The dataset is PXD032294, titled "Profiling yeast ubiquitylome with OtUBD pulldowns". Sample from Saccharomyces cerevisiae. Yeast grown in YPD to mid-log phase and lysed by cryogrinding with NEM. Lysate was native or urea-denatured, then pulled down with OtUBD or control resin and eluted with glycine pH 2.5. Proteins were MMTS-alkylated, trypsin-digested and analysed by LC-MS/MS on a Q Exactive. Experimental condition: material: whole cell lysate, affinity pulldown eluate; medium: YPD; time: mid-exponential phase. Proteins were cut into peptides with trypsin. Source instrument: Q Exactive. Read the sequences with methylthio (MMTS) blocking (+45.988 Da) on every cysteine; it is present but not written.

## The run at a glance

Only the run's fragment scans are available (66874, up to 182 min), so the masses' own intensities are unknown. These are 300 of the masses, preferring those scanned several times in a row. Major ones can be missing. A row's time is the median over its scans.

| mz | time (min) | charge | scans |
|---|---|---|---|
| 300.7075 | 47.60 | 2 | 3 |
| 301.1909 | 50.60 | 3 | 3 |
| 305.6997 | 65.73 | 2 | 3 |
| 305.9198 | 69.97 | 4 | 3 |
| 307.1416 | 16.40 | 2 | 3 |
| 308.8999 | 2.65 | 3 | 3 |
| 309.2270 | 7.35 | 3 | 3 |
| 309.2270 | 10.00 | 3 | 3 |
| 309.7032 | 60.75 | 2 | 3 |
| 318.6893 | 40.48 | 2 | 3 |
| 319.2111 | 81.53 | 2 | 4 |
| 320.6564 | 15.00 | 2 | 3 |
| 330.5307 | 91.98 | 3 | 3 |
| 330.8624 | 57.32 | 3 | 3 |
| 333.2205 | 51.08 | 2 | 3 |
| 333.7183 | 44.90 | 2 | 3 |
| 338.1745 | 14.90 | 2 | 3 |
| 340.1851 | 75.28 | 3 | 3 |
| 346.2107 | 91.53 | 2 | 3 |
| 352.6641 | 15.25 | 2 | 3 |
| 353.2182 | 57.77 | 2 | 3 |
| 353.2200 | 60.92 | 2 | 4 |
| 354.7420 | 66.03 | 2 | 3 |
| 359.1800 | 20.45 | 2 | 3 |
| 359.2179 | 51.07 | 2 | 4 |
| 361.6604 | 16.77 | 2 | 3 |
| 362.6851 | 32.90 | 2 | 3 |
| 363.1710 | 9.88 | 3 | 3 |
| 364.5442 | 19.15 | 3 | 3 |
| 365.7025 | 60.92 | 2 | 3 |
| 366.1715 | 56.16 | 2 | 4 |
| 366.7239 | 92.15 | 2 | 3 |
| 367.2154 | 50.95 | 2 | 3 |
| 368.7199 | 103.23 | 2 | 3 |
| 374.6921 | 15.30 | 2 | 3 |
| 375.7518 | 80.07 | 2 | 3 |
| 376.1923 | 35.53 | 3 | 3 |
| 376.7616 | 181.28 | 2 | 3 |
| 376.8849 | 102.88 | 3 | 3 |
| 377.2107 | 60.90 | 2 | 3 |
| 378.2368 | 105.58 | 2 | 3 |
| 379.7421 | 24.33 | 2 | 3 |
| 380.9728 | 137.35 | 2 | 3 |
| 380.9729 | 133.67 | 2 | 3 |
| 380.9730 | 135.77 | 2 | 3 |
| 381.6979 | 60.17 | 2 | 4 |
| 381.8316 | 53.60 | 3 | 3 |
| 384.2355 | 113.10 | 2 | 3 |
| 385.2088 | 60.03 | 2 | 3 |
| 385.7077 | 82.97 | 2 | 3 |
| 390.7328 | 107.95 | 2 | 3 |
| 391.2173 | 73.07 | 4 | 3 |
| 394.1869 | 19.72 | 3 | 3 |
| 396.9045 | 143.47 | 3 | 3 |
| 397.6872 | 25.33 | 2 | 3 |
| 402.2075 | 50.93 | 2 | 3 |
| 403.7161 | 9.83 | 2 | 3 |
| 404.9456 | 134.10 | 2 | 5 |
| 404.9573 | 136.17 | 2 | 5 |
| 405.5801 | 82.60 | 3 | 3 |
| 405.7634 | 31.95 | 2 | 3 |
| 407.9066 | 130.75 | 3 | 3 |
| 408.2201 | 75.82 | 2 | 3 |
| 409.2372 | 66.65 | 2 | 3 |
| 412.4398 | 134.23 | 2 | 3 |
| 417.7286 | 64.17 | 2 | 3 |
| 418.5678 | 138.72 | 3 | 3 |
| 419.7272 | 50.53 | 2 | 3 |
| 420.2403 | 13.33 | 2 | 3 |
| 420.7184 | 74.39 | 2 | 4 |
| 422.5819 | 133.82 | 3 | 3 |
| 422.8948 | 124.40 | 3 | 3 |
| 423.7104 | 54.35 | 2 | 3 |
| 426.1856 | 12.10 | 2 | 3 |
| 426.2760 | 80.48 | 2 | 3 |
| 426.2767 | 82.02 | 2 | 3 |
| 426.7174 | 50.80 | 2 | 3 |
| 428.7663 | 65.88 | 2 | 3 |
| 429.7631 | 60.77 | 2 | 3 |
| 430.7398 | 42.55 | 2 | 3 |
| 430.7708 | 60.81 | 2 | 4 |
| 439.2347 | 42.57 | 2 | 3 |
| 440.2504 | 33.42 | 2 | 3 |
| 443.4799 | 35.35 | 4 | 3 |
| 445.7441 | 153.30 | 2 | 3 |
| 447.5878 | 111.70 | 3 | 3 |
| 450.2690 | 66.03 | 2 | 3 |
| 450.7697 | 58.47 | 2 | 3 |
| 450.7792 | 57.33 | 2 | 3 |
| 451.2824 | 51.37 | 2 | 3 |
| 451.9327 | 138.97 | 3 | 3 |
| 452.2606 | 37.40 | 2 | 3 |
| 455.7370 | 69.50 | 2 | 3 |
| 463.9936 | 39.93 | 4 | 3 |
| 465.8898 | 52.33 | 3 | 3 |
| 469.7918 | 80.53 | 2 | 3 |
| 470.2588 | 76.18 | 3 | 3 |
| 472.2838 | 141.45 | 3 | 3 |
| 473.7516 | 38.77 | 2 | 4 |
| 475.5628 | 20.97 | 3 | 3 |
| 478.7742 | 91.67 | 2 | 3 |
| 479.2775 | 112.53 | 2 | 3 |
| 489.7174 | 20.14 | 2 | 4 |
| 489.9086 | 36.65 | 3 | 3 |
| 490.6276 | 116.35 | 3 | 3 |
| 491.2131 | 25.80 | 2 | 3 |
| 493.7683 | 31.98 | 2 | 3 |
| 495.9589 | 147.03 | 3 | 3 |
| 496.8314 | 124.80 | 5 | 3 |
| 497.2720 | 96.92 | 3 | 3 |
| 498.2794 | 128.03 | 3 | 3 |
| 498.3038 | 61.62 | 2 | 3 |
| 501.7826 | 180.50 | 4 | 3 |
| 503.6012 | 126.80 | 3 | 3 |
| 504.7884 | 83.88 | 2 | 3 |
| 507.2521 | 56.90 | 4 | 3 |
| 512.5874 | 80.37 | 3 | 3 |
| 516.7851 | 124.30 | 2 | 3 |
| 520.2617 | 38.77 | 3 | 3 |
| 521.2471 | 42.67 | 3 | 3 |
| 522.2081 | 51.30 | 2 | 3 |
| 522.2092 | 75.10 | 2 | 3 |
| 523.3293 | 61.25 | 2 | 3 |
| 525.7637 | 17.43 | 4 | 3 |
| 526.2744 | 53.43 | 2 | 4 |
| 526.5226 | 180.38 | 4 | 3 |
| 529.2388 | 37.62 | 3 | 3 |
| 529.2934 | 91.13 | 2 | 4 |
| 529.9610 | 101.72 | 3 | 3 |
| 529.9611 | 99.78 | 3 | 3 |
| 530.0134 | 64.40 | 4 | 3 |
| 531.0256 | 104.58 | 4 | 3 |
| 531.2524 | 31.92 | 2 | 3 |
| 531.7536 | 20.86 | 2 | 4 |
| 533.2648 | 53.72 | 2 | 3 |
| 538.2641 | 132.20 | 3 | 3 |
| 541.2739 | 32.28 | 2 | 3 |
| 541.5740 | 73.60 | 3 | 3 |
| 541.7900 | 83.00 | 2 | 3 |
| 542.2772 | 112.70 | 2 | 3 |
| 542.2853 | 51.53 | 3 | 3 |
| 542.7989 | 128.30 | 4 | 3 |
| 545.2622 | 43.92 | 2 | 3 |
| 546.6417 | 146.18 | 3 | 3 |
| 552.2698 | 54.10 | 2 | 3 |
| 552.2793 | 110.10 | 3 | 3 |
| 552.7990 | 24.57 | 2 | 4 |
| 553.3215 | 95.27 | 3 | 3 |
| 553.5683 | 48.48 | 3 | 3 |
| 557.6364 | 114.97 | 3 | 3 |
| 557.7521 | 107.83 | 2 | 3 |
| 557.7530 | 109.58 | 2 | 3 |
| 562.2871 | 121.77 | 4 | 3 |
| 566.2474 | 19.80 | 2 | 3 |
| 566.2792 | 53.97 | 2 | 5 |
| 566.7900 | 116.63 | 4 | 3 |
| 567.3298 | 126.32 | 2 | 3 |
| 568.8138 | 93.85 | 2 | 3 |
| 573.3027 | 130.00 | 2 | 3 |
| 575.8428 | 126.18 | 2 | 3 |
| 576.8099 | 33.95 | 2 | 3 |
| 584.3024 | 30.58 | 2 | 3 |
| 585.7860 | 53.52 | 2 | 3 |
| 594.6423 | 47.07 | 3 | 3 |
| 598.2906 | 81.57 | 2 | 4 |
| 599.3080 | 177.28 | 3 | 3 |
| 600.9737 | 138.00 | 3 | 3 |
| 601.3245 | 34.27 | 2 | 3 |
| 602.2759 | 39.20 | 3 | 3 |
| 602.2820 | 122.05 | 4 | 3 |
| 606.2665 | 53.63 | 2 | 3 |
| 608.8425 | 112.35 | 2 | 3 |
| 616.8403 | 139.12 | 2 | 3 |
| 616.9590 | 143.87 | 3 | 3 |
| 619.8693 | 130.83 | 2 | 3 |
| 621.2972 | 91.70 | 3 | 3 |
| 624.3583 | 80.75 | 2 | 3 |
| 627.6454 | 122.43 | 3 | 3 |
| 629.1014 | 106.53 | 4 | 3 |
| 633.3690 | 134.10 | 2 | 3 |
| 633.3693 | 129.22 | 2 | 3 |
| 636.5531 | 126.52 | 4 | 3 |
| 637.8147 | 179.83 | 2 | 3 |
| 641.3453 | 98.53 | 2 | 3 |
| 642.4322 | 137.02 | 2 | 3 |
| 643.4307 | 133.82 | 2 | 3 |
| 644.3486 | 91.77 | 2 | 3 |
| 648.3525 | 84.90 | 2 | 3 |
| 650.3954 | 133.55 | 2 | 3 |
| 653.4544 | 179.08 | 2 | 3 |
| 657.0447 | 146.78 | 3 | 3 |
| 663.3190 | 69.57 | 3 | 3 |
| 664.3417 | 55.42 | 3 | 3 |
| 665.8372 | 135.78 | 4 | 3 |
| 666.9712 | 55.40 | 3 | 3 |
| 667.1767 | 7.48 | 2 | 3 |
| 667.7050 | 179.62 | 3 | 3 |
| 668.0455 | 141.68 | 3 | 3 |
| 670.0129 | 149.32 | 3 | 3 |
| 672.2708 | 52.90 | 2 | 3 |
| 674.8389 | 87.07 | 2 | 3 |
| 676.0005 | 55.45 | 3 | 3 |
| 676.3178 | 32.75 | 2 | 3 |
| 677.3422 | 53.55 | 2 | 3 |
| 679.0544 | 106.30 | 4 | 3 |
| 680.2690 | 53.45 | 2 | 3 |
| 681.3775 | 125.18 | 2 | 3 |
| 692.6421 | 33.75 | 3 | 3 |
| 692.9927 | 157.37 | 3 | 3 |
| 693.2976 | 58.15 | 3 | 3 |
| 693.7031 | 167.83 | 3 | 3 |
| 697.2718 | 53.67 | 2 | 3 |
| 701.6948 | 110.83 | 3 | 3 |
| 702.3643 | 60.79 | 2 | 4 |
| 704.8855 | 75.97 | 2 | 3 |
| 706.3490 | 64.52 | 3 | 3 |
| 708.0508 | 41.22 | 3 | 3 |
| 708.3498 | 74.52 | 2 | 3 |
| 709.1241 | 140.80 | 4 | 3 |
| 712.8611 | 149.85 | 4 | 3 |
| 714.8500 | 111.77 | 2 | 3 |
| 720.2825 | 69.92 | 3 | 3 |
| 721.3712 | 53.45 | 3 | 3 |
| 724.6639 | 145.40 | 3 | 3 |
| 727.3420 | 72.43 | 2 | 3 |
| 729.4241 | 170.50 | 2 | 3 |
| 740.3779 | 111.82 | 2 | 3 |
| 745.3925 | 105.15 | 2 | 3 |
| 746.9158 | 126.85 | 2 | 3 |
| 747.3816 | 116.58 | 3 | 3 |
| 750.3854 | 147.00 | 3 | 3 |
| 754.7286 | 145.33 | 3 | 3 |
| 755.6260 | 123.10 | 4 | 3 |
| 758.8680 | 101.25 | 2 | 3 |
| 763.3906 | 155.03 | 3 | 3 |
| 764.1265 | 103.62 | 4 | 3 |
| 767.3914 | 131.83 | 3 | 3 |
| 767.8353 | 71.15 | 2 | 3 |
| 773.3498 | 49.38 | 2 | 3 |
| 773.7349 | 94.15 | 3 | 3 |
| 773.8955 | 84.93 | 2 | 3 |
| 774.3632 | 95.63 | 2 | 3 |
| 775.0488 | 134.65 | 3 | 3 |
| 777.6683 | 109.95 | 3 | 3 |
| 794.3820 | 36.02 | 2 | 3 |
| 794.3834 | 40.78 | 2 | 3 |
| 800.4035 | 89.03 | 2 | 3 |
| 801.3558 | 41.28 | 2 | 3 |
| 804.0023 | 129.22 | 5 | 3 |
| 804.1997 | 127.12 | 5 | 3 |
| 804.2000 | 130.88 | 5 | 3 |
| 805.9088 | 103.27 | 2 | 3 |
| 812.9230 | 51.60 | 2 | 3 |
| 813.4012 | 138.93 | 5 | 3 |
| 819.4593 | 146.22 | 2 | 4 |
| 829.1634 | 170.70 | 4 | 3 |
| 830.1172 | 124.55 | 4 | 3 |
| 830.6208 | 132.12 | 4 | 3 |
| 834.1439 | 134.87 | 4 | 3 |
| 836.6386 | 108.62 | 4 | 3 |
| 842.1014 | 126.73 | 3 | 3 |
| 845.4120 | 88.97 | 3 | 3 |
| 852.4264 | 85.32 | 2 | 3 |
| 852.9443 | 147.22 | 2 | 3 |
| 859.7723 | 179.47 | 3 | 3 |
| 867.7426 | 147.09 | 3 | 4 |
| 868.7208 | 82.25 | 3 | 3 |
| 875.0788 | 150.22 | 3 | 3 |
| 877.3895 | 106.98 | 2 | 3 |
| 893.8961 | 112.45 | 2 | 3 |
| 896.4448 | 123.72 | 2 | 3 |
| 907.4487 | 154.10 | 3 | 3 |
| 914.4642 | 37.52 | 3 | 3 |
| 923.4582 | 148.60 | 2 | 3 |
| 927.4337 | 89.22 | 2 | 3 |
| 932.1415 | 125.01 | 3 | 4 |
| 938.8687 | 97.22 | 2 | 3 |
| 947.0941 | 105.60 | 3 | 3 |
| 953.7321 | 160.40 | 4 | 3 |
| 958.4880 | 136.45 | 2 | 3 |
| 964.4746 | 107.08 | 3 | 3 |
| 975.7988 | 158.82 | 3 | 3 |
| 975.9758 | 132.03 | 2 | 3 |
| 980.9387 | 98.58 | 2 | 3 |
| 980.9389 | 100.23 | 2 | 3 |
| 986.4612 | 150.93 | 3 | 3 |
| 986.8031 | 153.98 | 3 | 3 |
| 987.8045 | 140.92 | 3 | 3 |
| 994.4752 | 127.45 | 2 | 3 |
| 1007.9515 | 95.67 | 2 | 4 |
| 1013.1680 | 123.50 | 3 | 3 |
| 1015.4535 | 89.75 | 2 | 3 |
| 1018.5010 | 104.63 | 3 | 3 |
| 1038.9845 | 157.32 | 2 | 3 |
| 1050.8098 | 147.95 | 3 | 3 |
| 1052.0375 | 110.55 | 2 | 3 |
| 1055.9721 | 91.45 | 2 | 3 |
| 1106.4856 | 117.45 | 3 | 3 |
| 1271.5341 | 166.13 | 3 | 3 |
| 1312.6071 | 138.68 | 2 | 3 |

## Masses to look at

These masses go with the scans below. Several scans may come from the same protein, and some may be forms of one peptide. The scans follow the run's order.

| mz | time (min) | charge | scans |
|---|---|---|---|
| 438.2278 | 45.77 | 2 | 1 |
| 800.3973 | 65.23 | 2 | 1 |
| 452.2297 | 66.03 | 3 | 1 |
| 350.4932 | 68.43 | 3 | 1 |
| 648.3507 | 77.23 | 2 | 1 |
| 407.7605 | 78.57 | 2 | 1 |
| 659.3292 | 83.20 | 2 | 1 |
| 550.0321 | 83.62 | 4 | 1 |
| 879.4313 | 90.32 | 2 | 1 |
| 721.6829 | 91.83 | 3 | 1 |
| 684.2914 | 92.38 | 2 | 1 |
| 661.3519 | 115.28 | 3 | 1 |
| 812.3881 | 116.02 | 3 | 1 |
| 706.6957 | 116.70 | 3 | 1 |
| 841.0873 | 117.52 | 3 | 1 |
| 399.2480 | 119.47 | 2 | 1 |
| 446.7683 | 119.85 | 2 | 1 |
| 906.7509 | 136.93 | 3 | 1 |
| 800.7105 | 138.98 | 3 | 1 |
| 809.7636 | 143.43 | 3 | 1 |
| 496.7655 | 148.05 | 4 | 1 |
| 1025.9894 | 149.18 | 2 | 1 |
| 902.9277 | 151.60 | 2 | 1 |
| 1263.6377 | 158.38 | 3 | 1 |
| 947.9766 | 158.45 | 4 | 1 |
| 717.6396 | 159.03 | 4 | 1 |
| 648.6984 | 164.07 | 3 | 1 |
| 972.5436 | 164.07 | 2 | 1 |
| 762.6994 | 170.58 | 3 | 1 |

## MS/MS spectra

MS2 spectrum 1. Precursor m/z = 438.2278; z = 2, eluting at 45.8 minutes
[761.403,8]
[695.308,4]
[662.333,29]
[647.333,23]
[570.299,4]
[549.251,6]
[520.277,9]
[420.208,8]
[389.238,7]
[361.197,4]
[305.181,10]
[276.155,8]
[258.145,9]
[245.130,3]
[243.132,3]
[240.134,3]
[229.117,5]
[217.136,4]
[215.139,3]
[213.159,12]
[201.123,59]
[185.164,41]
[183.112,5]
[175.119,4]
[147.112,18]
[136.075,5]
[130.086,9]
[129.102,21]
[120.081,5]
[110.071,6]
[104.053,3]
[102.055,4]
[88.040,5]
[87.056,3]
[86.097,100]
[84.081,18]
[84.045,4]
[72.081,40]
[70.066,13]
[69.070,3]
Leading candidate: DLGNSLEK
How sure: confident
Could also be: none found
From: Translation initiation factor eIF2B subunit beta (GCD7, P32502)
Labelled peaks: Imm-E-H2O (84.045) | Imm-K-NH3 (84.081) | Imm-L/I (86.097) | Imm-N (87.056) | a1 (88.040) | Imm-E (102.055) | y1-H2O (129.102) | y1-NH3 (130.086) | y1 (147.112) | a2 (201.123) | internal LE-CO (215.139) | b2 (229.117) | internal LE (243.132) | a3 (258.145) | y2 (276.155) | y3 (389.238) | y6 (647.333)
Likely interfering peptide: IVLEDGTK (2+, m/z 437.75): b2 (213.159) | y3 (305.181) | y4 (420.208) | y5 (549.251) | y6 (662.333) | y7 (761.403)

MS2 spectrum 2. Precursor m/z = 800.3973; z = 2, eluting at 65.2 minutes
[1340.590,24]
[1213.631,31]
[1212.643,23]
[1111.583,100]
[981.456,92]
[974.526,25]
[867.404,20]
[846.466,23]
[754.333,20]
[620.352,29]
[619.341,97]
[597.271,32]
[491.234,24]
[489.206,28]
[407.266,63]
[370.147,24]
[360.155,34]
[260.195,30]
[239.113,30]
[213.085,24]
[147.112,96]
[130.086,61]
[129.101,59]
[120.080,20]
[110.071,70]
Leading candidate: YSHTHQLNPDFIK
How sure: confident
Could also be: none found
From: Acetolactate synthase catalytic subunit, mitochondrial (ILV2, P07342)
Labelled peaks: Imm-H (110.071) | Imm-F (120.080) | y1-H2O (129.101) | y1-NH3 (130.086) | y1 (147.112) | internal PD (213.085) | internal HT (239.113) | y2 (260.195) | internal PDF (360.155) | b3-H2O (370.147) | y3 (407.266) | b4 (489.206) | b8++ (491.234) | b10++ (597.271) | y5 (619.341) | b6 (754.333) | y7 (846.466) | b7 (867.404) | y8 (974.526) | b8 (981.456) | y9 (1111.583) | y10 (1212.643) | b11 (1340.590)

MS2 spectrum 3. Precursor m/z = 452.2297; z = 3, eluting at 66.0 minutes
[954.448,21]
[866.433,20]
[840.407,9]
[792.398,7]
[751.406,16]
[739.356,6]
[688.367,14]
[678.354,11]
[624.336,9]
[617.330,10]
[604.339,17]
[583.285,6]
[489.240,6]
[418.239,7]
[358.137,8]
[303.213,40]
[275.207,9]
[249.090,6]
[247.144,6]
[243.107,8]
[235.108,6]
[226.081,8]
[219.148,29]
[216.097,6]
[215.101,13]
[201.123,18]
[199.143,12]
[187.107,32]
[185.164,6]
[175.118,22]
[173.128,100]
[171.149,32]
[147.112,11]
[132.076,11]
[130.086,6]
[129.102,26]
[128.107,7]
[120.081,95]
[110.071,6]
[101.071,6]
Leading candidate: VFNQDFSVDKR
How sure: confident
Could also be: none found
From: Mitogen-activated protein kinase SLT2/MPK1 (SLT2, Q00772)
Labelled peaks: Imm-Q (101.071) | Imm-F (120.081) | y1 (175.118) | a2 (219.148) | b2 (247.144) | y2 (303.213) | y3 (418.239) | b4 (489.240) | y5 (604.339) | y6 (751.406) | y7 (866.433)

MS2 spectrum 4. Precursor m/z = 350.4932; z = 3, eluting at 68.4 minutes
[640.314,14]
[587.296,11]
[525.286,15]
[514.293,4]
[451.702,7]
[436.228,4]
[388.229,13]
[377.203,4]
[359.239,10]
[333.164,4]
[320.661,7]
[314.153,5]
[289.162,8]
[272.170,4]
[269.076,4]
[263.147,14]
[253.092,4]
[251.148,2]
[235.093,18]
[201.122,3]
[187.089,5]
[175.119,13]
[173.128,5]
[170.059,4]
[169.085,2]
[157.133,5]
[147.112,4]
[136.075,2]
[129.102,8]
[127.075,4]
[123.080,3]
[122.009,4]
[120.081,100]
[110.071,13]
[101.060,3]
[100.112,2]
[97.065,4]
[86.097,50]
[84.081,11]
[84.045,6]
Leading candidate: FCLDHVNR
How sure: confident
Could also be: none found
From: Steryl acetyl hydrolase 1 (SAY1, P53324)
Labelled peaks: Imm-L/I (86.097) | Imm-H (110.071) | Imm-F (120.081) | y1 (175.119) | internal DH (253.092) | y4++ (263.147) | a2 (269.076) | y2 (289.162) | y5++ (320.661) | y6++ (377.203) | y3 (388.229) | y7++ (451.702) | y4 (525.286) | y5 (640.314)

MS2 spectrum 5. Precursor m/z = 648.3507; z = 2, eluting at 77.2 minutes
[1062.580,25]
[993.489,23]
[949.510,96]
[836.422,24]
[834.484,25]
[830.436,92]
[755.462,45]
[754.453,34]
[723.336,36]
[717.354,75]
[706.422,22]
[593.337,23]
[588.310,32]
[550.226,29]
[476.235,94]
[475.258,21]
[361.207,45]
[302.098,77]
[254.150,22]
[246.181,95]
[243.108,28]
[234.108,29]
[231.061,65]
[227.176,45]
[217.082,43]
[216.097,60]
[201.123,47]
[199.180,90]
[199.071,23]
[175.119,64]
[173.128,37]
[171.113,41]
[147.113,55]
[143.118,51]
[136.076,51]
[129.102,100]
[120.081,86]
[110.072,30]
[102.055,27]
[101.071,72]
Leading candidate: ILTQHLQDLQS
How sure: confident
Could also be: none found
From: Ribosomal lysine N-methyltransferase 2 (RKM2, Q03942)
Labelled peaks: Imm-Q (101.071) | Imm-H (110.072) | a2 (199.180) | y2-H2O (216.097) | y2-NH3 (217.082) | b2 (227.176) | y2 (234.108) | b8++ (475.258) | y8-NH3++ (476.235) | b5 (593.337) | b6 (706.422) | b7 (834.484) | b8 (949.510) | b9 (1062.580)

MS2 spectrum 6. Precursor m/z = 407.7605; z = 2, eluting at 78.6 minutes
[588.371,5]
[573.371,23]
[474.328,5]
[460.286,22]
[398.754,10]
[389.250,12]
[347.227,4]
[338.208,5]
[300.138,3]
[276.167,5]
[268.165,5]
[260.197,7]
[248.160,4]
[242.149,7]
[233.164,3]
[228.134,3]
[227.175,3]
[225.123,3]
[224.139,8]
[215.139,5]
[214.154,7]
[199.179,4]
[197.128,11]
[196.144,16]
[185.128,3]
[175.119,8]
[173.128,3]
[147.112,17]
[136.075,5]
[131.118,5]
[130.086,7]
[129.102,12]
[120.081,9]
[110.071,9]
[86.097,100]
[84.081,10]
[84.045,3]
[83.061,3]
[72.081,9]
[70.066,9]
Leading candidate: QLLALTR
How sure: confident
Could also be: none found
From: Oligomycin resistance ATP-dependent permease YOR1 (YOR1, P53049)
Labelled peaks: Imm-Q-NH3 (84.045) | Imm-L/I (86.097) | y1 (175.119) | internal LA (185.128) | internal LT-H2O (197.128) | internal LL-CO (199.179) | a2 (214.154) | internal LT (215.139) | b2-H2O (224.139) | b2-NH3 (225.123) | internal LL (227.175) | b2 (242.149) | y2 (276.167) | b3-NH3 (338.208) | y3 (389.250) | precursor-H2O++ (398.754) | y4 (460.286) | y5 (573.371)

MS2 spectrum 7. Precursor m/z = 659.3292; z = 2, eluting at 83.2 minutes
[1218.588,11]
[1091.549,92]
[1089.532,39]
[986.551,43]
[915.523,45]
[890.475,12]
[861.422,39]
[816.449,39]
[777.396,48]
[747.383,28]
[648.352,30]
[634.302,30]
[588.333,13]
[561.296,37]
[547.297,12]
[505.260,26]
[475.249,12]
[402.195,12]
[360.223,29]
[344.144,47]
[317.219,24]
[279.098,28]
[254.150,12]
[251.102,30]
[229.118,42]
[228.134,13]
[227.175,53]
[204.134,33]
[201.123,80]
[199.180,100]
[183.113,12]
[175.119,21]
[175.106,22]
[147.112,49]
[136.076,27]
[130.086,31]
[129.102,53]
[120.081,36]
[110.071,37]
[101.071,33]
Leading candidate: VEDLNLESVDGK
How sure: confident
Could also be: none found
From: DNA mismatch repair protein MLH1 (MLH1, P38920)
Labelled peaks: y1-H2O (129.102) | y1-NH3 (130.086) | y1 (147.112) | a2 (201.123) | y2 (204.134) | b2 (229.118) | b3 (344.144) | y5 (505.260) | y6 (634.302) | y7 (747.383) | y8 (861.422) | y10 (1089.532) | y11 (1218.588)

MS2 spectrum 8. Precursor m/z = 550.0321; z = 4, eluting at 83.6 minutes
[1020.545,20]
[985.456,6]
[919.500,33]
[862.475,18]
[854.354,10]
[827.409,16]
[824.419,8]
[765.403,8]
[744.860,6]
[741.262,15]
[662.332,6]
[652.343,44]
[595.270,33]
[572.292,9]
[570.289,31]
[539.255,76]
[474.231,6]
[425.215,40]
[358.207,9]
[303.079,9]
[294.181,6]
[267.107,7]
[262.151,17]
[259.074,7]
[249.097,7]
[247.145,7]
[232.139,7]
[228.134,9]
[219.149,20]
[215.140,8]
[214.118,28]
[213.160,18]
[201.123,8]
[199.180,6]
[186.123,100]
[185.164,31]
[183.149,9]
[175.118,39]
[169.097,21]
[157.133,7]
Leading candidate: NVLVEHQGYHTGPILNYSR
How sure: confident
Could also be: none found
From: Steryl acetyl hydrolase 1 (SAY1, P53324)
Labelled peaks: y1 (175.118) | internal VL-CO (185.164) | a2 (186.123) | internal VL (213.160) | b2 (214.118) | internal LN (228.134) | internal EH-H2O (249.097) | y2 (262.151) | internal EH (267.107) | y3 (425.215) | y4 (539.255) | y5 (652.343) | y13-NH3++ (744.860) | y7 (862.475) | y8 (919.500) | y9 (1020.545)

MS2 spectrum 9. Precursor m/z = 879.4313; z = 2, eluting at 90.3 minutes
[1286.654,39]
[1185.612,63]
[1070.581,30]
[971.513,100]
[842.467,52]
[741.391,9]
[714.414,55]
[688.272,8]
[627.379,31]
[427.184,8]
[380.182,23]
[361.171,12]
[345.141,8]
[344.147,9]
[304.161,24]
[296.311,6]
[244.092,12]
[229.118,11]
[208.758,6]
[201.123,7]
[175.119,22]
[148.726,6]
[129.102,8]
Leading candidate: LDDQTDVEQSPLLER
How sure: confident
Could also be: none found
From: Probable transporter MCH1 (MCH1, Q07376)
Labelled peaks: y1 (175.119) | a2 (201.123) | b2 (229.118) | internal DQ (244.092) | y2 (304.161) | b3 (344.147) | internal DQT (345.141) | y5 (627.379) | b6 (688.272) | y6 (714.414) | y7 (842.467) | y8 (971.513) | y9 (1070.581) | y10 (1185.612) | y11 (1286.654)

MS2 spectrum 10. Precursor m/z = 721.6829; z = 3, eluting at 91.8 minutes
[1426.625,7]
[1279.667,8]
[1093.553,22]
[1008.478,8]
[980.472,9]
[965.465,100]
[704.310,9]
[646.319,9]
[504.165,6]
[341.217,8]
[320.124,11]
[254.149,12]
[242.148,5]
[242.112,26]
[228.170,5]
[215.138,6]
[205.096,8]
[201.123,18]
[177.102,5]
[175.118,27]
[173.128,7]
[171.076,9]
Leading candidate: FGDSNYSLSVKPSYTVQDR
How sure: probable
Could also be: none found
From: DNA mismatch repair protein MLH1 (MLH1, P38920)
Labelled peaks: internal SL-CO (173.128) | y1 (175.118) | a2 (177.102) | internal SL (201.123) | b2 (205.096) | internal VK (228.170) | b3 (320.124) | b5-NH3 (504.165) | y8 (965.465) | y18++ (1008.478) | y9 (1093.553) | y11 (1279.667)

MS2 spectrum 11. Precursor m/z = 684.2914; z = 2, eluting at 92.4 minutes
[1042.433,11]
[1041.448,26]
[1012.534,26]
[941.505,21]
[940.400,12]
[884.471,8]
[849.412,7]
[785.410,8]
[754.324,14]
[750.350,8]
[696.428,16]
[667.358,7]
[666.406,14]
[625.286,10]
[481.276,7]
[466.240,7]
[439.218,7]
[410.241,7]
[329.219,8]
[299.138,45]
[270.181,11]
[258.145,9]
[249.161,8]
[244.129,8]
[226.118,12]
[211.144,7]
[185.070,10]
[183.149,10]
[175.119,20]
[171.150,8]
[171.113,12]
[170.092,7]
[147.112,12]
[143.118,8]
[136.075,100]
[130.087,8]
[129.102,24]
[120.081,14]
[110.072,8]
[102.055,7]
Leading candidate: YYTWEDAYEK
How sure: confident
Could also be: none found
From: Oligomycin resistance ATP-dependent permease YOR1 (YOR1, P53049)
Labelled peaks: Imm-E (102.055) | y1-H2O (129.102) | y1-NH3 (130.087) | Imm-Y (136.075) | y1 (147.112) | y2-H2O (258.145) | a2 (299.138) | y3 (439.218) | y5 (625.286) | y6 (754.324) | y7 (940.400) | y8 (1041.448)

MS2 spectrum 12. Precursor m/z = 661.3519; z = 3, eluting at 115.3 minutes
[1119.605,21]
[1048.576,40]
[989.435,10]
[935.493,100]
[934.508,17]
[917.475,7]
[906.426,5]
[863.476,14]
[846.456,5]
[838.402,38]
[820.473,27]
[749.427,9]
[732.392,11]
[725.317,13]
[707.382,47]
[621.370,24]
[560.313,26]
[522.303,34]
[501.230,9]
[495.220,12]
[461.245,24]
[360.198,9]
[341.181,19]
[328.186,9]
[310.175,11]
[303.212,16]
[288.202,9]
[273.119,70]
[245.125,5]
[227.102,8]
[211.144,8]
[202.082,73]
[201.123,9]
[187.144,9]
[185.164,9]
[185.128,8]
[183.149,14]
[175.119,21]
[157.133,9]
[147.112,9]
Leading candidate: SNIGHTDIPIANQVFISR
How sure: confident
Could also be: none found
From: Peroxisomal ATPase PEX6 (PEX6, P33760)
Labelled peaks: y1 (175.119) | b2 (202.082) | y2-NH3 (245.125) | y4 (522.303) | y5 (621.370) | b7 (725.317) | y6 (749.427) | b8 (838.402) | y7 (863.476) | y8-NH3 (917.475) | y8 (934.508)

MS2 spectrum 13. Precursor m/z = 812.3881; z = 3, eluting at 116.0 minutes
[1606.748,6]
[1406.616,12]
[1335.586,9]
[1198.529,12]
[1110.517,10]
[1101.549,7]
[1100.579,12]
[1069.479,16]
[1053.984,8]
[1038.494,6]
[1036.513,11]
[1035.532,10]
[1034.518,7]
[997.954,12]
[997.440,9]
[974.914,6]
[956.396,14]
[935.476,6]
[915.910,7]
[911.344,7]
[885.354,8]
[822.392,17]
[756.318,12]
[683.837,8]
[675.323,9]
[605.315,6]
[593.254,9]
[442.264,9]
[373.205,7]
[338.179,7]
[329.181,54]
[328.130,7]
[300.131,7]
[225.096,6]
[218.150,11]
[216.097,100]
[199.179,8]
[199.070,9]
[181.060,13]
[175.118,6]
Leading candidate: unidentified

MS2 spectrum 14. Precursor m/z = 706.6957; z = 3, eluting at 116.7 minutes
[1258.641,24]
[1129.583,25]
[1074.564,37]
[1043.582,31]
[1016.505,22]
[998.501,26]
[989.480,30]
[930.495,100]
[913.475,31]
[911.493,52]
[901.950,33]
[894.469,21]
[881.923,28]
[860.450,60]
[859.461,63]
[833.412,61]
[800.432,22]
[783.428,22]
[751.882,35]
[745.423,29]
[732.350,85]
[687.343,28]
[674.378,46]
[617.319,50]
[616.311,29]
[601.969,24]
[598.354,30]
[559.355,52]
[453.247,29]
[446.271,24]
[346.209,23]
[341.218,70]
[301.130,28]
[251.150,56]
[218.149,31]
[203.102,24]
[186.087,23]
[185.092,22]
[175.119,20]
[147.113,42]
Leading candidate: TTLHYALSELEKDAAEQAK
How sure: confident
Could also be: none found
From: Hypoxanthine-guanine phosphoribosyltransferase (HPT1, Q04178)
Labelled peaks: y1 (147.113) | b2-H2O (185.092) | b2 (203.102) | y2 (218.149) | internal LH (251.150) | internal HY (301.130) | y3 (346.209) | b4 (453.247) | b5 (616.311) | y6 (617.319) | b6 (687.343) | y7 (732.350) | y14++ (751.882) | b7 (800.432) | y15++ (833.412) | y8 (860.450) | y16++ (901.950) | y9 (989.480) | b9-H2O (998.501) | b9 (1016.505) | b10 (1129.583) | b11 (1258.641)

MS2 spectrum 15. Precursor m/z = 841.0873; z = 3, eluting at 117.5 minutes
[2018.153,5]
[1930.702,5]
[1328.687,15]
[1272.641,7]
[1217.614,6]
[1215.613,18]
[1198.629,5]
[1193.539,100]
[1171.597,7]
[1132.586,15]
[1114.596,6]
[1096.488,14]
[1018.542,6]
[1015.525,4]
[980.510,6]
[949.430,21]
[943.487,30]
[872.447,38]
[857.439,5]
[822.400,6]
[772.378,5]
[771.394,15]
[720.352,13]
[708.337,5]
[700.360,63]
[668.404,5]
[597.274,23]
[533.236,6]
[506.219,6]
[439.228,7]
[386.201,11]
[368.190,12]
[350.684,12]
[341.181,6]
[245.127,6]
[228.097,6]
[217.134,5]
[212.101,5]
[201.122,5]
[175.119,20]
Leading candidate: ASSISTNKPESLIPFNDTIESDR
How sure: probable
Could also be: none found
From: DNA mismatch repair protein MLH1 (MLH1, P38920)
Labelled peaks: y1 (175.119) | internal SI (201.122) | internal PF-CO (217.134) | b3-H2O (228.097) | internal PF (245.127) | b4-H2O (341.181) | b8-H2O++ (386.201) | y4 (506.219) | y10++ (597.274) | y6 (720.352) | b8-H2O (771.394) | b8-NH3 (772.378) | y8 (949.430) | y9 (1096.488) | y10 (1193.539) | b12 (1215.613) | b13 (1328.687)

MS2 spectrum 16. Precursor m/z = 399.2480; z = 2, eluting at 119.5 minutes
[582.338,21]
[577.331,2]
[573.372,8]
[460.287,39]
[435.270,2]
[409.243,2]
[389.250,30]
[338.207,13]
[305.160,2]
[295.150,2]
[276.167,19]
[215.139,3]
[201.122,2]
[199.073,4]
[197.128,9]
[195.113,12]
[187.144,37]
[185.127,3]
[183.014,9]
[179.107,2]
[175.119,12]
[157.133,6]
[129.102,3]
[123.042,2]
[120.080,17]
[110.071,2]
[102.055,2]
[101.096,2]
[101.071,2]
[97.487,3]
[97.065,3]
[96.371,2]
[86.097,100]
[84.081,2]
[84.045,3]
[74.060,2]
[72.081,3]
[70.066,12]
Compared with scan 6, the neutral mass is about 17.02 Da lighter. The peaks in common include that scan's y1, y2, y3, y4 and y5.
Leading candidate: [Gln->pyro-Glu]-QLLALTR
How sure: confident
Could also be: none found
From: Oligomycin resistance ATP-dependent permease YOR1 (YOR1, P53049)
Labelled peaks: Imm-T (74.060) | a1 (84.045) | Imm-L/I (86.097) | Imm-Q (101.071) | internal LA-CO (157.133) | y1 (175.119) | internal LA (185.127) | internal LT-CO (187.144) | a2 (197.128) | internal LT (215.139) | y2 (276.167) | b3 (338.207) | y3 (389.250) | b4 (409.243) | y4 (460.287) | y5 (573.372)

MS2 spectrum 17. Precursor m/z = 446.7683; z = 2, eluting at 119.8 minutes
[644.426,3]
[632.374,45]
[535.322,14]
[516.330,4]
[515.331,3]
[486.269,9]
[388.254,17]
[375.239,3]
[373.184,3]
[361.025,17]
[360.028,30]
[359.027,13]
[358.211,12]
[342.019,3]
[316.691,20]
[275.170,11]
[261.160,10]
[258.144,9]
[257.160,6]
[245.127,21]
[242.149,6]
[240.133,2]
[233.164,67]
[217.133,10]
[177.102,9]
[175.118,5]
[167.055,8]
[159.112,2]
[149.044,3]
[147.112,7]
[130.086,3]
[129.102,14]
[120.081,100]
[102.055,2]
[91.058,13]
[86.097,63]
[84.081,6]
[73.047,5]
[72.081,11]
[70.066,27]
Leading candidate: FLPFLQK
How sure: confident
Could also be: none found
From: DNA replication licensing factor MCM6 (MCM6, P53091)
Labelled peaks: Imm-P (70.066) | Imm-K-NH3 (84.081) | Imm-L/I (86.097) | Imm-F (120.081) | y1-H2O (129.102) | y1-NH3 (130.086) | y1 (147.112) | internal PF-CO (217.133) | a2 (233.164) | internal LQ (242.149) | internal PF (245.127) | y2-H2O (257.160) | y2-NH3 (258.144) | b2 (261.160) | y2 (275.170) | y5++ (316.691) | b3 (358.211) | y3 (388.254) | internal PFLQ (486.269) | y4 (535.322) | y5 (632.374)

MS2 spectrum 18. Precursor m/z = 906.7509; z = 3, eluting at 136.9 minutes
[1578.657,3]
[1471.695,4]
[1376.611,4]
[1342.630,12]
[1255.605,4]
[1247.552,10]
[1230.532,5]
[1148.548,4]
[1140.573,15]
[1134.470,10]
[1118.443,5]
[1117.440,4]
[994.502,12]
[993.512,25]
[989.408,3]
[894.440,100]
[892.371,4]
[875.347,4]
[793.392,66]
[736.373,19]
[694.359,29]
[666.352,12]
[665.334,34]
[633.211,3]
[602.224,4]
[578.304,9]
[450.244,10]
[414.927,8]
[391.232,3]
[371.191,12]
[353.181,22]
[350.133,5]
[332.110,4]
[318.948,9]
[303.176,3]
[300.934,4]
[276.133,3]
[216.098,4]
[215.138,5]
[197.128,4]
Leading candidate: ELQYDNEQNLESDFVTGASQFQR
How sure: confident
Could also be: none found
From: Proteasome subunit beta type-5 (PRE2, P30656)
Labelled peaks: a2 (215.138) | internal SQ (216.098) | internal QF (276.133) | y2 (303.176) | internal ESD (332.110) | internal SDF (350.133) | b3-H2O (353.181) | b3 (371.191) | y3 (450.244) | y4 (578.304) | y5 (665.334) | y6 (736.373) | y7 (793.392) | b7-NH3 (875.347) | b7 (892.371) | y8 (894.440) | y9 (993.512) | b9-NH3 (1117.440) | b9-NH3 iso1 (1118.443) | b9 (1134.470) | y10 (1140.573) | b10-NH3 (1230.532) | b10 (1247.552) | y11 (1255.605) | y12 (1342.630) | b11 (1376.611) | y13 (1471.695) | b13 (1578.657)

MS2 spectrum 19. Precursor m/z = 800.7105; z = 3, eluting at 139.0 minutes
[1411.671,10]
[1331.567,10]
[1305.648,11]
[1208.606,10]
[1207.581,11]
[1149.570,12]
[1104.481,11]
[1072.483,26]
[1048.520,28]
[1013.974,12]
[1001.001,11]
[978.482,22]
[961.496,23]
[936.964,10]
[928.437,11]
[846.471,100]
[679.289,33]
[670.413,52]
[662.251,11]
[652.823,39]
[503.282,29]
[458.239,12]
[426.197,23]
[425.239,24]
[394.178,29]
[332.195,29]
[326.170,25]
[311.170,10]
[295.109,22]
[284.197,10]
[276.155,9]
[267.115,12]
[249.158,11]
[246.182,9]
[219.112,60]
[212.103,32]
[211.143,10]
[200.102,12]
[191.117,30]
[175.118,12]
Leading candidate: M[Oxidation]FVGNNPNVDFTSDPFVNIEK
How sure: confident
Could also be: none found
From: Steryl acetyl hydrolase 1 (SAY1, P53324)
Labelled peaks: a2 (267.115) | y2 (276.155) | b2 (295.109) | internal PNV (311.170) | b3 (394.178) | internal PNVD (426.197) | internal PFVN (458.239) | y4 (503.282) | b6 (679.289) | y7 (846.471) | y8 (961.496) | y9 (1048.520) | b10 (1104.481) | y10 (1149.570) | y12 (1411.671)

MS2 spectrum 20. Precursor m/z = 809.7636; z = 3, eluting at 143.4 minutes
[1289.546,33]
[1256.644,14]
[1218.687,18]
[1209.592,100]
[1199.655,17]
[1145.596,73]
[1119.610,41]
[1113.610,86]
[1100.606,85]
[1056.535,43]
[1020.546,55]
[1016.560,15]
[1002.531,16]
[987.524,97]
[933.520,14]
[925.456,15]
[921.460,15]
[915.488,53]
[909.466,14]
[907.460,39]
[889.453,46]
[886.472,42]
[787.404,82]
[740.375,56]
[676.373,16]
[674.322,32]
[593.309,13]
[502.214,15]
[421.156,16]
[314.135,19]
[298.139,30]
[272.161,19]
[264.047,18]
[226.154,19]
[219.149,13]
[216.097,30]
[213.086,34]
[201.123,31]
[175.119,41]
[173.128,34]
Leading candidate: LAQHNIETLVVPDSAVFALM[Oxidation]SR
How sure: probable
Could also be: none found
From: Translation initiation factor eIF2B subunit beta (GCD7, P32502)
Labelled peaks: y1 (175.119) | y5 (593.309) | y6-CH4SO (676.373) | y6 (740.375) | b8-H2O (889.453) | b8 (907.460) | b17-NH3++ (909.466) | y9-CH4SO (933.520) | b9-H2O (1002.531) | b9 (1020.546) | b10 (1119.610) | y11-CH4SO (1145.596) | y11 (1209.592) | b11 (1218.687)

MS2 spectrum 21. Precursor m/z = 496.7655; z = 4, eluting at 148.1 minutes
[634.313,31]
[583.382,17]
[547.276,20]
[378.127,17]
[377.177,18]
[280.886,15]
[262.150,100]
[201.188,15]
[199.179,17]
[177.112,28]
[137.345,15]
Leading candidate: KKDIYLFDDVLSAVDSR
How sure: probable
Could also be: none found
From: Oligomycin resistance ATP-dependent permease YOR1 (YOR1, P53049)
Labelled peaks: y2 (262.150) | y3 (377.177) | internal FDD (378.127) | y5 (547.276) | y6 (634.313)

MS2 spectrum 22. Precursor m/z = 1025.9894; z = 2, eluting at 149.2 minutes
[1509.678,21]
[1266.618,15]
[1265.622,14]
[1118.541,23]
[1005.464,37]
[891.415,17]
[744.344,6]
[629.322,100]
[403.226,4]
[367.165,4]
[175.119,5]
Leading candidate: VAGGSGLDEFINFDPEVER
How sure: confident
Could also be: none found
From: Acetolactate synthase catalytic subunit, mitochondrial (ILV2, P07342)
Labelled peaks: y1 (175.119) | y3 (403.226) | y5 (629.322) | y6 (744.344) | y7 (891.415) | y8 (1005.464) | y9 (1118.541) | y10 (1265.622) | y10 iso1 (1266.618) | y12 (1509.678)

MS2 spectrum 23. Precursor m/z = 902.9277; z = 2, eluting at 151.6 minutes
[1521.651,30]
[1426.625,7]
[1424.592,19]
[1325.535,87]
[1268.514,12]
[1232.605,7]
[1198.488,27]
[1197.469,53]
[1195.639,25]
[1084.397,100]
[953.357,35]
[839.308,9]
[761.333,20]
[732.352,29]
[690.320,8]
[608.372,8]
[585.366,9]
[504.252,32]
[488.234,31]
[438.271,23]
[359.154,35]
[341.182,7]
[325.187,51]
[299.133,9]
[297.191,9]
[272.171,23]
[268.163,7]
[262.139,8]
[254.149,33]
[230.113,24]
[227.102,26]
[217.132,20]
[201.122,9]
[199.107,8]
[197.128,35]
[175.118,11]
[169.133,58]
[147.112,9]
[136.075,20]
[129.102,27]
Leading candidate: LGLPVGAIMNCADNSGAR
How sure: confident
Could also be: none found
From: Large ribosomal subunit protein uL14A (RPL23A, P0CX41)
Labelled peaks: internal PV-CO (169.133) | y1 (175.118) | internal PV (197.128) | internal PVG (254.149) | internal GLP (268.163) | internal PVGA (325.187) | internal PVGAI (438.271) | y5 (504.252) | b7 (608.372) | y7 (690.320) | y15++ (761.333) | y8 (839.308) | y9 (953.357) | y10 (1084.397) | y11 (1197.469) | y12 (1268.514) | y13 (1325.535) | y14 (1424.592) | y15 (1521.651)

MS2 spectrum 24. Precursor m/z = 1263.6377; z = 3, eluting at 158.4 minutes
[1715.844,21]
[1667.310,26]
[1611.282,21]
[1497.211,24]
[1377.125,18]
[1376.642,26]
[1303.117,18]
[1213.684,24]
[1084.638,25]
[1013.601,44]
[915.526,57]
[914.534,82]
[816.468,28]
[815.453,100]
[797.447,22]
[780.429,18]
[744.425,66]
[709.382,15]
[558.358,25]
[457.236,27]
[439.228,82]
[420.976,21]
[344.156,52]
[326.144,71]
Leading candidate: NQTLINLLQFSSQNSEKEDEEQEAVVAGELGQLK
How sure: probable
Could also be: none found
From: Oligomycin resistance ATP-dependent permease YOR1 (YOR1, P53049)
Labelled peaks: b3-H2O (326.144) | b3 (344.156) | b4-H2O (439.228) | b4 (457.236) | y5 (558.358) | y7 (744.425) | b7-NH3 (780.429) | b7 (797.447) | y8 (815.453) | y9 (914.534) | y10 (1013.601) | y11 (1084.638) | y12 (1213.684)

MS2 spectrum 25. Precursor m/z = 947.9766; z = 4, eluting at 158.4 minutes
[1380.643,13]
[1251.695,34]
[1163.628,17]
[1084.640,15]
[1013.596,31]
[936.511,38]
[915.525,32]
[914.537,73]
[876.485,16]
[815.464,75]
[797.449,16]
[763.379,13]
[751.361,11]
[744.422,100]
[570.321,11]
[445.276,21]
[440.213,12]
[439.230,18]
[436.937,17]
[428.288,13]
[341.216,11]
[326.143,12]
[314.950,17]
Same neutral mass as scan 24, in a different charge state and at about the same time. Recurring here: that scan's b7, y7, y8, y9, y10 and y11.
Leading candidate: NQTLINLLQFSSQNSEKEDEEQEAVVAGELGQLK
How sure: possible
Could also be: none found
From: Oligomycin resistance ATP-dependent permease YOR1 (YOR1, P53049), if the peptide is right
Labelled peaks: b3-H2O (326.143) | internal LIN (341.216) | b4-H2O (439.230) | b4-NH3 (440.213) | y4 (445.276) | b5 (570.321) | y7 (744.422) | b7 (797.449) | y8 (815.464) | y9 (914.537) | y10 (1013.596) | y11 (1084.640)

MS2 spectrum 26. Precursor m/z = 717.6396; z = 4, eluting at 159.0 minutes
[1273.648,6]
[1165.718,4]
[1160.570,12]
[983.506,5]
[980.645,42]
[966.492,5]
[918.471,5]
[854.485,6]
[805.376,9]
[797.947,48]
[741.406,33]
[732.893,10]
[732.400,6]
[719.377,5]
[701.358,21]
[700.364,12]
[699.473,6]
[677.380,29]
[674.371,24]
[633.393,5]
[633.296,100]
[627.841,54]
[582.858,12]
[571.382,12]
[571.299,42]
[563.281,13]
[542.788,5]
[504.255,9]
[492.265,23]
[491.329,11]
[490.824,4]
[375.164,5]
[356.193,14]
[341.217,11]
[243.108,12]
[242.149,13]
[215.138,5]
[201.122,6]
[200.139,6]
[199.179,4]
Leading candidate: GKDYVNQLNQILQVLGTPPDETLRR
How sure: probable
Could also be: none found
From: Mitogen-activated protein kinase SLT2/MPK1 (SLT2, Q00772)
Labelled peaks: internal TL (215.138) | internal QL (242.149) | internal NQ (243.108) | internal LQV (341.217) | internal NQL (356.193) | y8++ (492.265) | y9++ (542.788) | b5 (563.281) | y10++ (571.299) | y11++ (627.841) | y12++ (677.380) | y13-H2O++ (732.400) | y13-NH3++ (732.893) | y13++ (741.406) | y14++ (797.947) | b7 (805.376) | y15++ (854.485) | b8 (918.471) | y8-NH3 (966.492) | b10 (1160.570) | b11 (1273.648)

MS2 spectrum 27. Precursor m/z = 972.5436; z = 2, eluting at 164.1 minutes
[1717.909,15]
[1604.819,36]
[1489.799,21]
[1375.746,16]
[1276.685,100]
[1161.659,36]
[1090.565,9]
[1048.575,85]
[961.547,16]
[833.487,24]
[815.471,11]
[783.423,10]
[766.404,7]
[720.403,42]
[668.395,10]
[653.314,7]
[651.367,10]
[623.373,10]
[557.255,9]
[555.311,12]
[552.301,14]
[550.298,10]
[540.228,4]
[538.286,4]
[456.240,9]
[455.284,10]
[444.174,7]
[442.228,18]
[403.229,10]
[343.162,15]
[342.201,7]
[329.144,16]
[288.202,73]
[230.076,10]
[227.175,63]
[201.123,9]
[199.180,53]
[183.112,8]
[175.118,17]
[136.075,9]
Leading candidate: ILIDNVDISQLGLFDLR
How sure: confident
Could also be: none found
From: Oligomycin resistance ATP-dependent permease YOR1 (YOR1, P53049)
Labelled peaks: y1 (175.118) | internal IS-H2O (183.112) | a2 (199.180) | internal IS (201.123) | b2 (227.175) | internal DN (230.076) | y2 (288.202) | internal DNV (329.144) | internal LID (342.201) | internal IDN (343.162) | y3 (403.229) | internal IDNV (442.228) | internal DNVD (444.174) | b4 (455.284) | y4 (550.298) | b5-NH3 (552.301) | b6-NH3 (651.367) | b6 (668.395) | y6 (720.403) | b7 (783.423) | y7-H2O (815.471) | y7 (833.487) | y8 (961.547) | y9 (1048.575) | y10 (1161.659) | y11 (1276.685) | y12 (1375.746) | y13 (1489.799) | y14 (1604.819) | y15 (1717.909)

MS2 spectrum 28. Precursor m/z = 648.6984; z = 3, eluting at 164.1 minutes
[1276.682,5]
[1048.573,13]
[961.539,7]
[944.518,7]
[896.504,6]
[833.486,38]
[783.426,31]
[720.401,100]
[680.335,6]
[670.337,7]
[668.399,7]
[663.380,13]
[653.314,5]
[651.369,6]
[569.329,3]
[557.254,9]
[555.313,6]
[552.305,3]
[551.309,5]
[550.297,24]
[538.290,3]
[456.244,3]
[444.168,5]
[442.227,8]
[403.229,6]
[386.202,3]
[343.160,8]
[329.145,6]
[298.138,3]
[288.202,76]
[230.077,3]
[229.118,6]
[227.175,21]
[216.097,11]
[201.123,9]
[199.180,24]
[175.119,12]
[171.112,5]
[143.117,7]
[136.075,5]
Same neutral mass as scan 27, at another charge and at about the same time. Shared peaks include scan 27's y2, y3, y4, y6, y7, y8, y9 and y11.
Leading candidate: ILIDNVDISQLGLFDLR
How sure: confident
Could also be: none found
From: Oligomycin resistance ATP-dependent permease YOR1 (YOR1, P53049)
Labelled peaks: internal LG-CO (143.117) | internal LG (171.112) | y1 (175.119) | a2 (199.180) | internal IS (201.123) | internal SQ (216.097) | b2 (227.175) | internal ID (229.118) | internal DN (230.077) | y2 (288.202) | internal DNV (329.145) | internal IDN (343.160) | y3-NH3 (386.202) | y3 (403.229) | internal IDNV (442.227) | internal DNVD (444.168) | internal LIDN (456.244) | y4 (550.297) | b5-NH3 (552.305) | b5 (569.329) | b6-NH3 (651.369) | y5 (663.380) | b6 (668.399) | y6 (720.401) | b7 (783.426) | y7 (833.486) | b8 (896.504) | y8-NH3 (944.518) | y8 (961.539) | y9 (1048.573) | y11 (1276.682)

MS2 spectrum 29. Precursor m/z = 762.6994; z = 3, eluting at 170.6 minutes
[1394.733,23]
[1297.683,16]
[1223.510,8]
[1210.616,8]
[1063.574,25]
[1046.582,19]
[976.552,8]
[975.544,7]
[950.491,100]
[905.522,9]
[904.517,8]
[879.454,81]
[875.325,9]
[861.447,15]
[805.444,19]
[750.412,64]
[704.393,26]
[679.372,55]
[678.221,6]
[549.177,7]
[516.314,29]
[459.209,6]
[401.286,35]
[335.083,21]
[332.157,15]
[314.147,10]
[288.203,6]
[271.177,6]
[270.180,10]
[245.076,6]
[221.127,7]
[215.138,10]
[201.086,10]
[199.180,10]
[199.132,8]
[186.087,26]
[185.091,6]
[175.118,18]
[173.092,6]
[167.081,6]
Leading candidate: ANCVDEITPSFIAEAYDLLR
How sure: confident
Could also be: none found
From: DNA replication licensing factor MCM6 (MCM6, P53091)
Labelled peaks: internal PS-H2O (167.081) | internal AE-CO (173.092) | y1 (175.118) | internal PS (185.091) | b2 (186.087) | internal AE (201.086) | internal IT (215.138) | internal DE (245.076) | y2-NH3 (271.177) | y2 (288.203) | internal PSF-H2O (314.147) | internal PSF (332.157) | b3 (335.083) | y3 (401.286) | internal DEIT (459.209) | y4 (516.314) | b5 (549.177) | b6 (678.221) | y5 (679.372) | y6 (750.412) | y7-H2O (861.447) | b8-NH3 (875.325) | y7 (879.454) | y8 (950.491) | y9 (1063.574) | b11 (1223.510) | y11 (1297.683) | y12 (1394.733)
Likely interfering peptide: GVIAGLGAGLLESVAAVTPFEAIK (3+, m/z 761.77): b3 (270.180) | y6 (704.393) | y7 (805.444) | y8 (904.517) | y9 (975.544) | y10 (1046.582)

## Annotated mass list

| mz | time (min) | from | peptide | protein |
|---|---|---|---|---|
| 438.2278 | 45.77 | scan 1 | DLGNSLEK | GCD7 |
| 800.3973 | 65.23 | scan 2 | YSHTHQLNPDFIK | ILV2 |
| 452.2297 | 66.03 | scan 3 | VFNQDFSVDKR | SLT2 |
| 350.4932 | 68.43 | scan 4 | FCLDHVNR | SAY1 |
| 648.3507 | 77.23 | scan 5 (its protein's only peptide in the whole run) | ILTQHLQDLQS | RKM2 (rests on one peptide) |
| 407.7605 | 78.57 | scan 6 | QLLALTR | YOR1 |
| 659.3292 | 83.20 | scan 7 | VEDLNLESVDGK | MLH1 |
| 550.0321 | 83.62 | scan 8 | NVLVEHQGYHTGPILNYSR | SAY1 |
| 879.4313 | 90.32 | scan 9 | LDDQTDVEQSPLLER | MCH1 |
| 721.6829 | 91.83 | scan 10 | FGDSNYSLSVKPSYTVQDR | MLH1 |
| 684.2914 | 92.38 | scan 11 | YYTWEDAYEK | YOR1 |
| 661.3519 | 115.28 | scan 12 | SNIGHTDIPIANQVFISR | PEX6 |
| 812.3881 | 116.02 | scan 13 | not assigned | - |
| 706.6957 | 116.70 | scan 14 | TTLHYALSELEKDAAEQAK | HPT1 |
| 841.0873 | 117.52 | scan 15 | ASSISTNKPESLIPFNDTIESDR | MLH1 |
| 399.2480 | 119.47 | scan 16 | [Gln->pyro-Glu]-QLLALTR | YOR1 |
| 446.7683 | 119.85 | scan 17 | FLPFLQK | MCM6 |
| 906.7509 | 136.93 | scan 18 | ELQYDNEQNLESDFVTGASQFQR | PRE2 |
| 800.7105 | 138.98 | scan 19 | M[Oxidation]FVGNNPNVDFTSDPFVNIEK | SAY1 |
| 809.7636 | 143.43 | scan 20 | LAQHNIETLVVPDSAVFALM[Oxidation]SR | GCD7 |
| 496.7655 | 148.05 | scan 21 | KKDIYLFDDVLSAVDSR | YOR1 |
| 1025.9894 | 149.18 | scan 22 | VAGGSGLDEFINFDPEVER | ILV2 |
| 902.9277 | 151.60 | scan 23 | LGLPVGAIMNCADNSGAR | RPL23A |
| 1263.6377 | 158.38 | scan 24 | NQTLINLLQFSSQNSEKEDEEQEAVVAGELGQLK | YOR1 |
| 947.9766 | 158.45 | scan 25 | NQTLINLLQFSSQNSEKEDEEQEAVVAGELGQLK (uncertain) | YOR1, if the peptide is right |
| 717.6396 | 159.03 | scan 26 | GKDYVNQLNQILQVLGTPPDETLRR | SLT2 |
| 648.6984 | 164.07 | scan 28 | ILIDNVDISQLGLFDLR | YOR1 |
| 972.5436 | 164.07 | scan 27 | ILIDNVDISQLGLFDLR | YOR1 |
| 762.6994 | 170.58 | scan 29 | ANCVDEITPSFIAEAYDLLR | MCM6 |

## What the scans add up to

- Scans 1 and 20: 2 peptides of Translation initiation factor eIF2B subunit beta (GCD7, P32502). These scans cover residues 69-76 and 233-254 of its 381 residues.
- Scans 2 and 22: 2 peptides of Acetolactate synthase catalytic subunit, mitochondrial (ILV2, P07342). These scans cover residues 595-607 and 655-673 of its 687 residues.
- Scans 3 and 26: 2 peptides of Mitogen-activated protein kinase SLT2/MPK1 (SLT2, Q00772). These scans cover residues 12-22 and 235-259 of its 484 residues.
- Scans 4, 8 and 19: 3 peptides of Steryl acetyl hydrolase 1 (SAY1, P53324). These scans cover residues 79-86, 315-335 and 386-404 of its 424 residues.
- Scans 6, 11, 16, 21, 24, 27 and 28: 5 peptides of Oligomycin resistance ATP-dependent permease YOR1 (YOR1, P53049). These scans cover residues 403-412, 727-743, 799-832, 1271-1287 and 1373-1379 of its 1477 residues. Scan 25 may belong here too.
- Scans 7, 10 and 15: 3 peptides of DNA mismatch repair protein MLH1 (MLH1, P38920). These scans cover residues 194-212, 233-244 and 345-367 of its 769 residues.
- Scans 17 and 29: 2 peptides of DNA replication licensing factor MCM6 (MCM6, P53091). These scans cover residues 177-183 and 813-832 of its 1017 residues.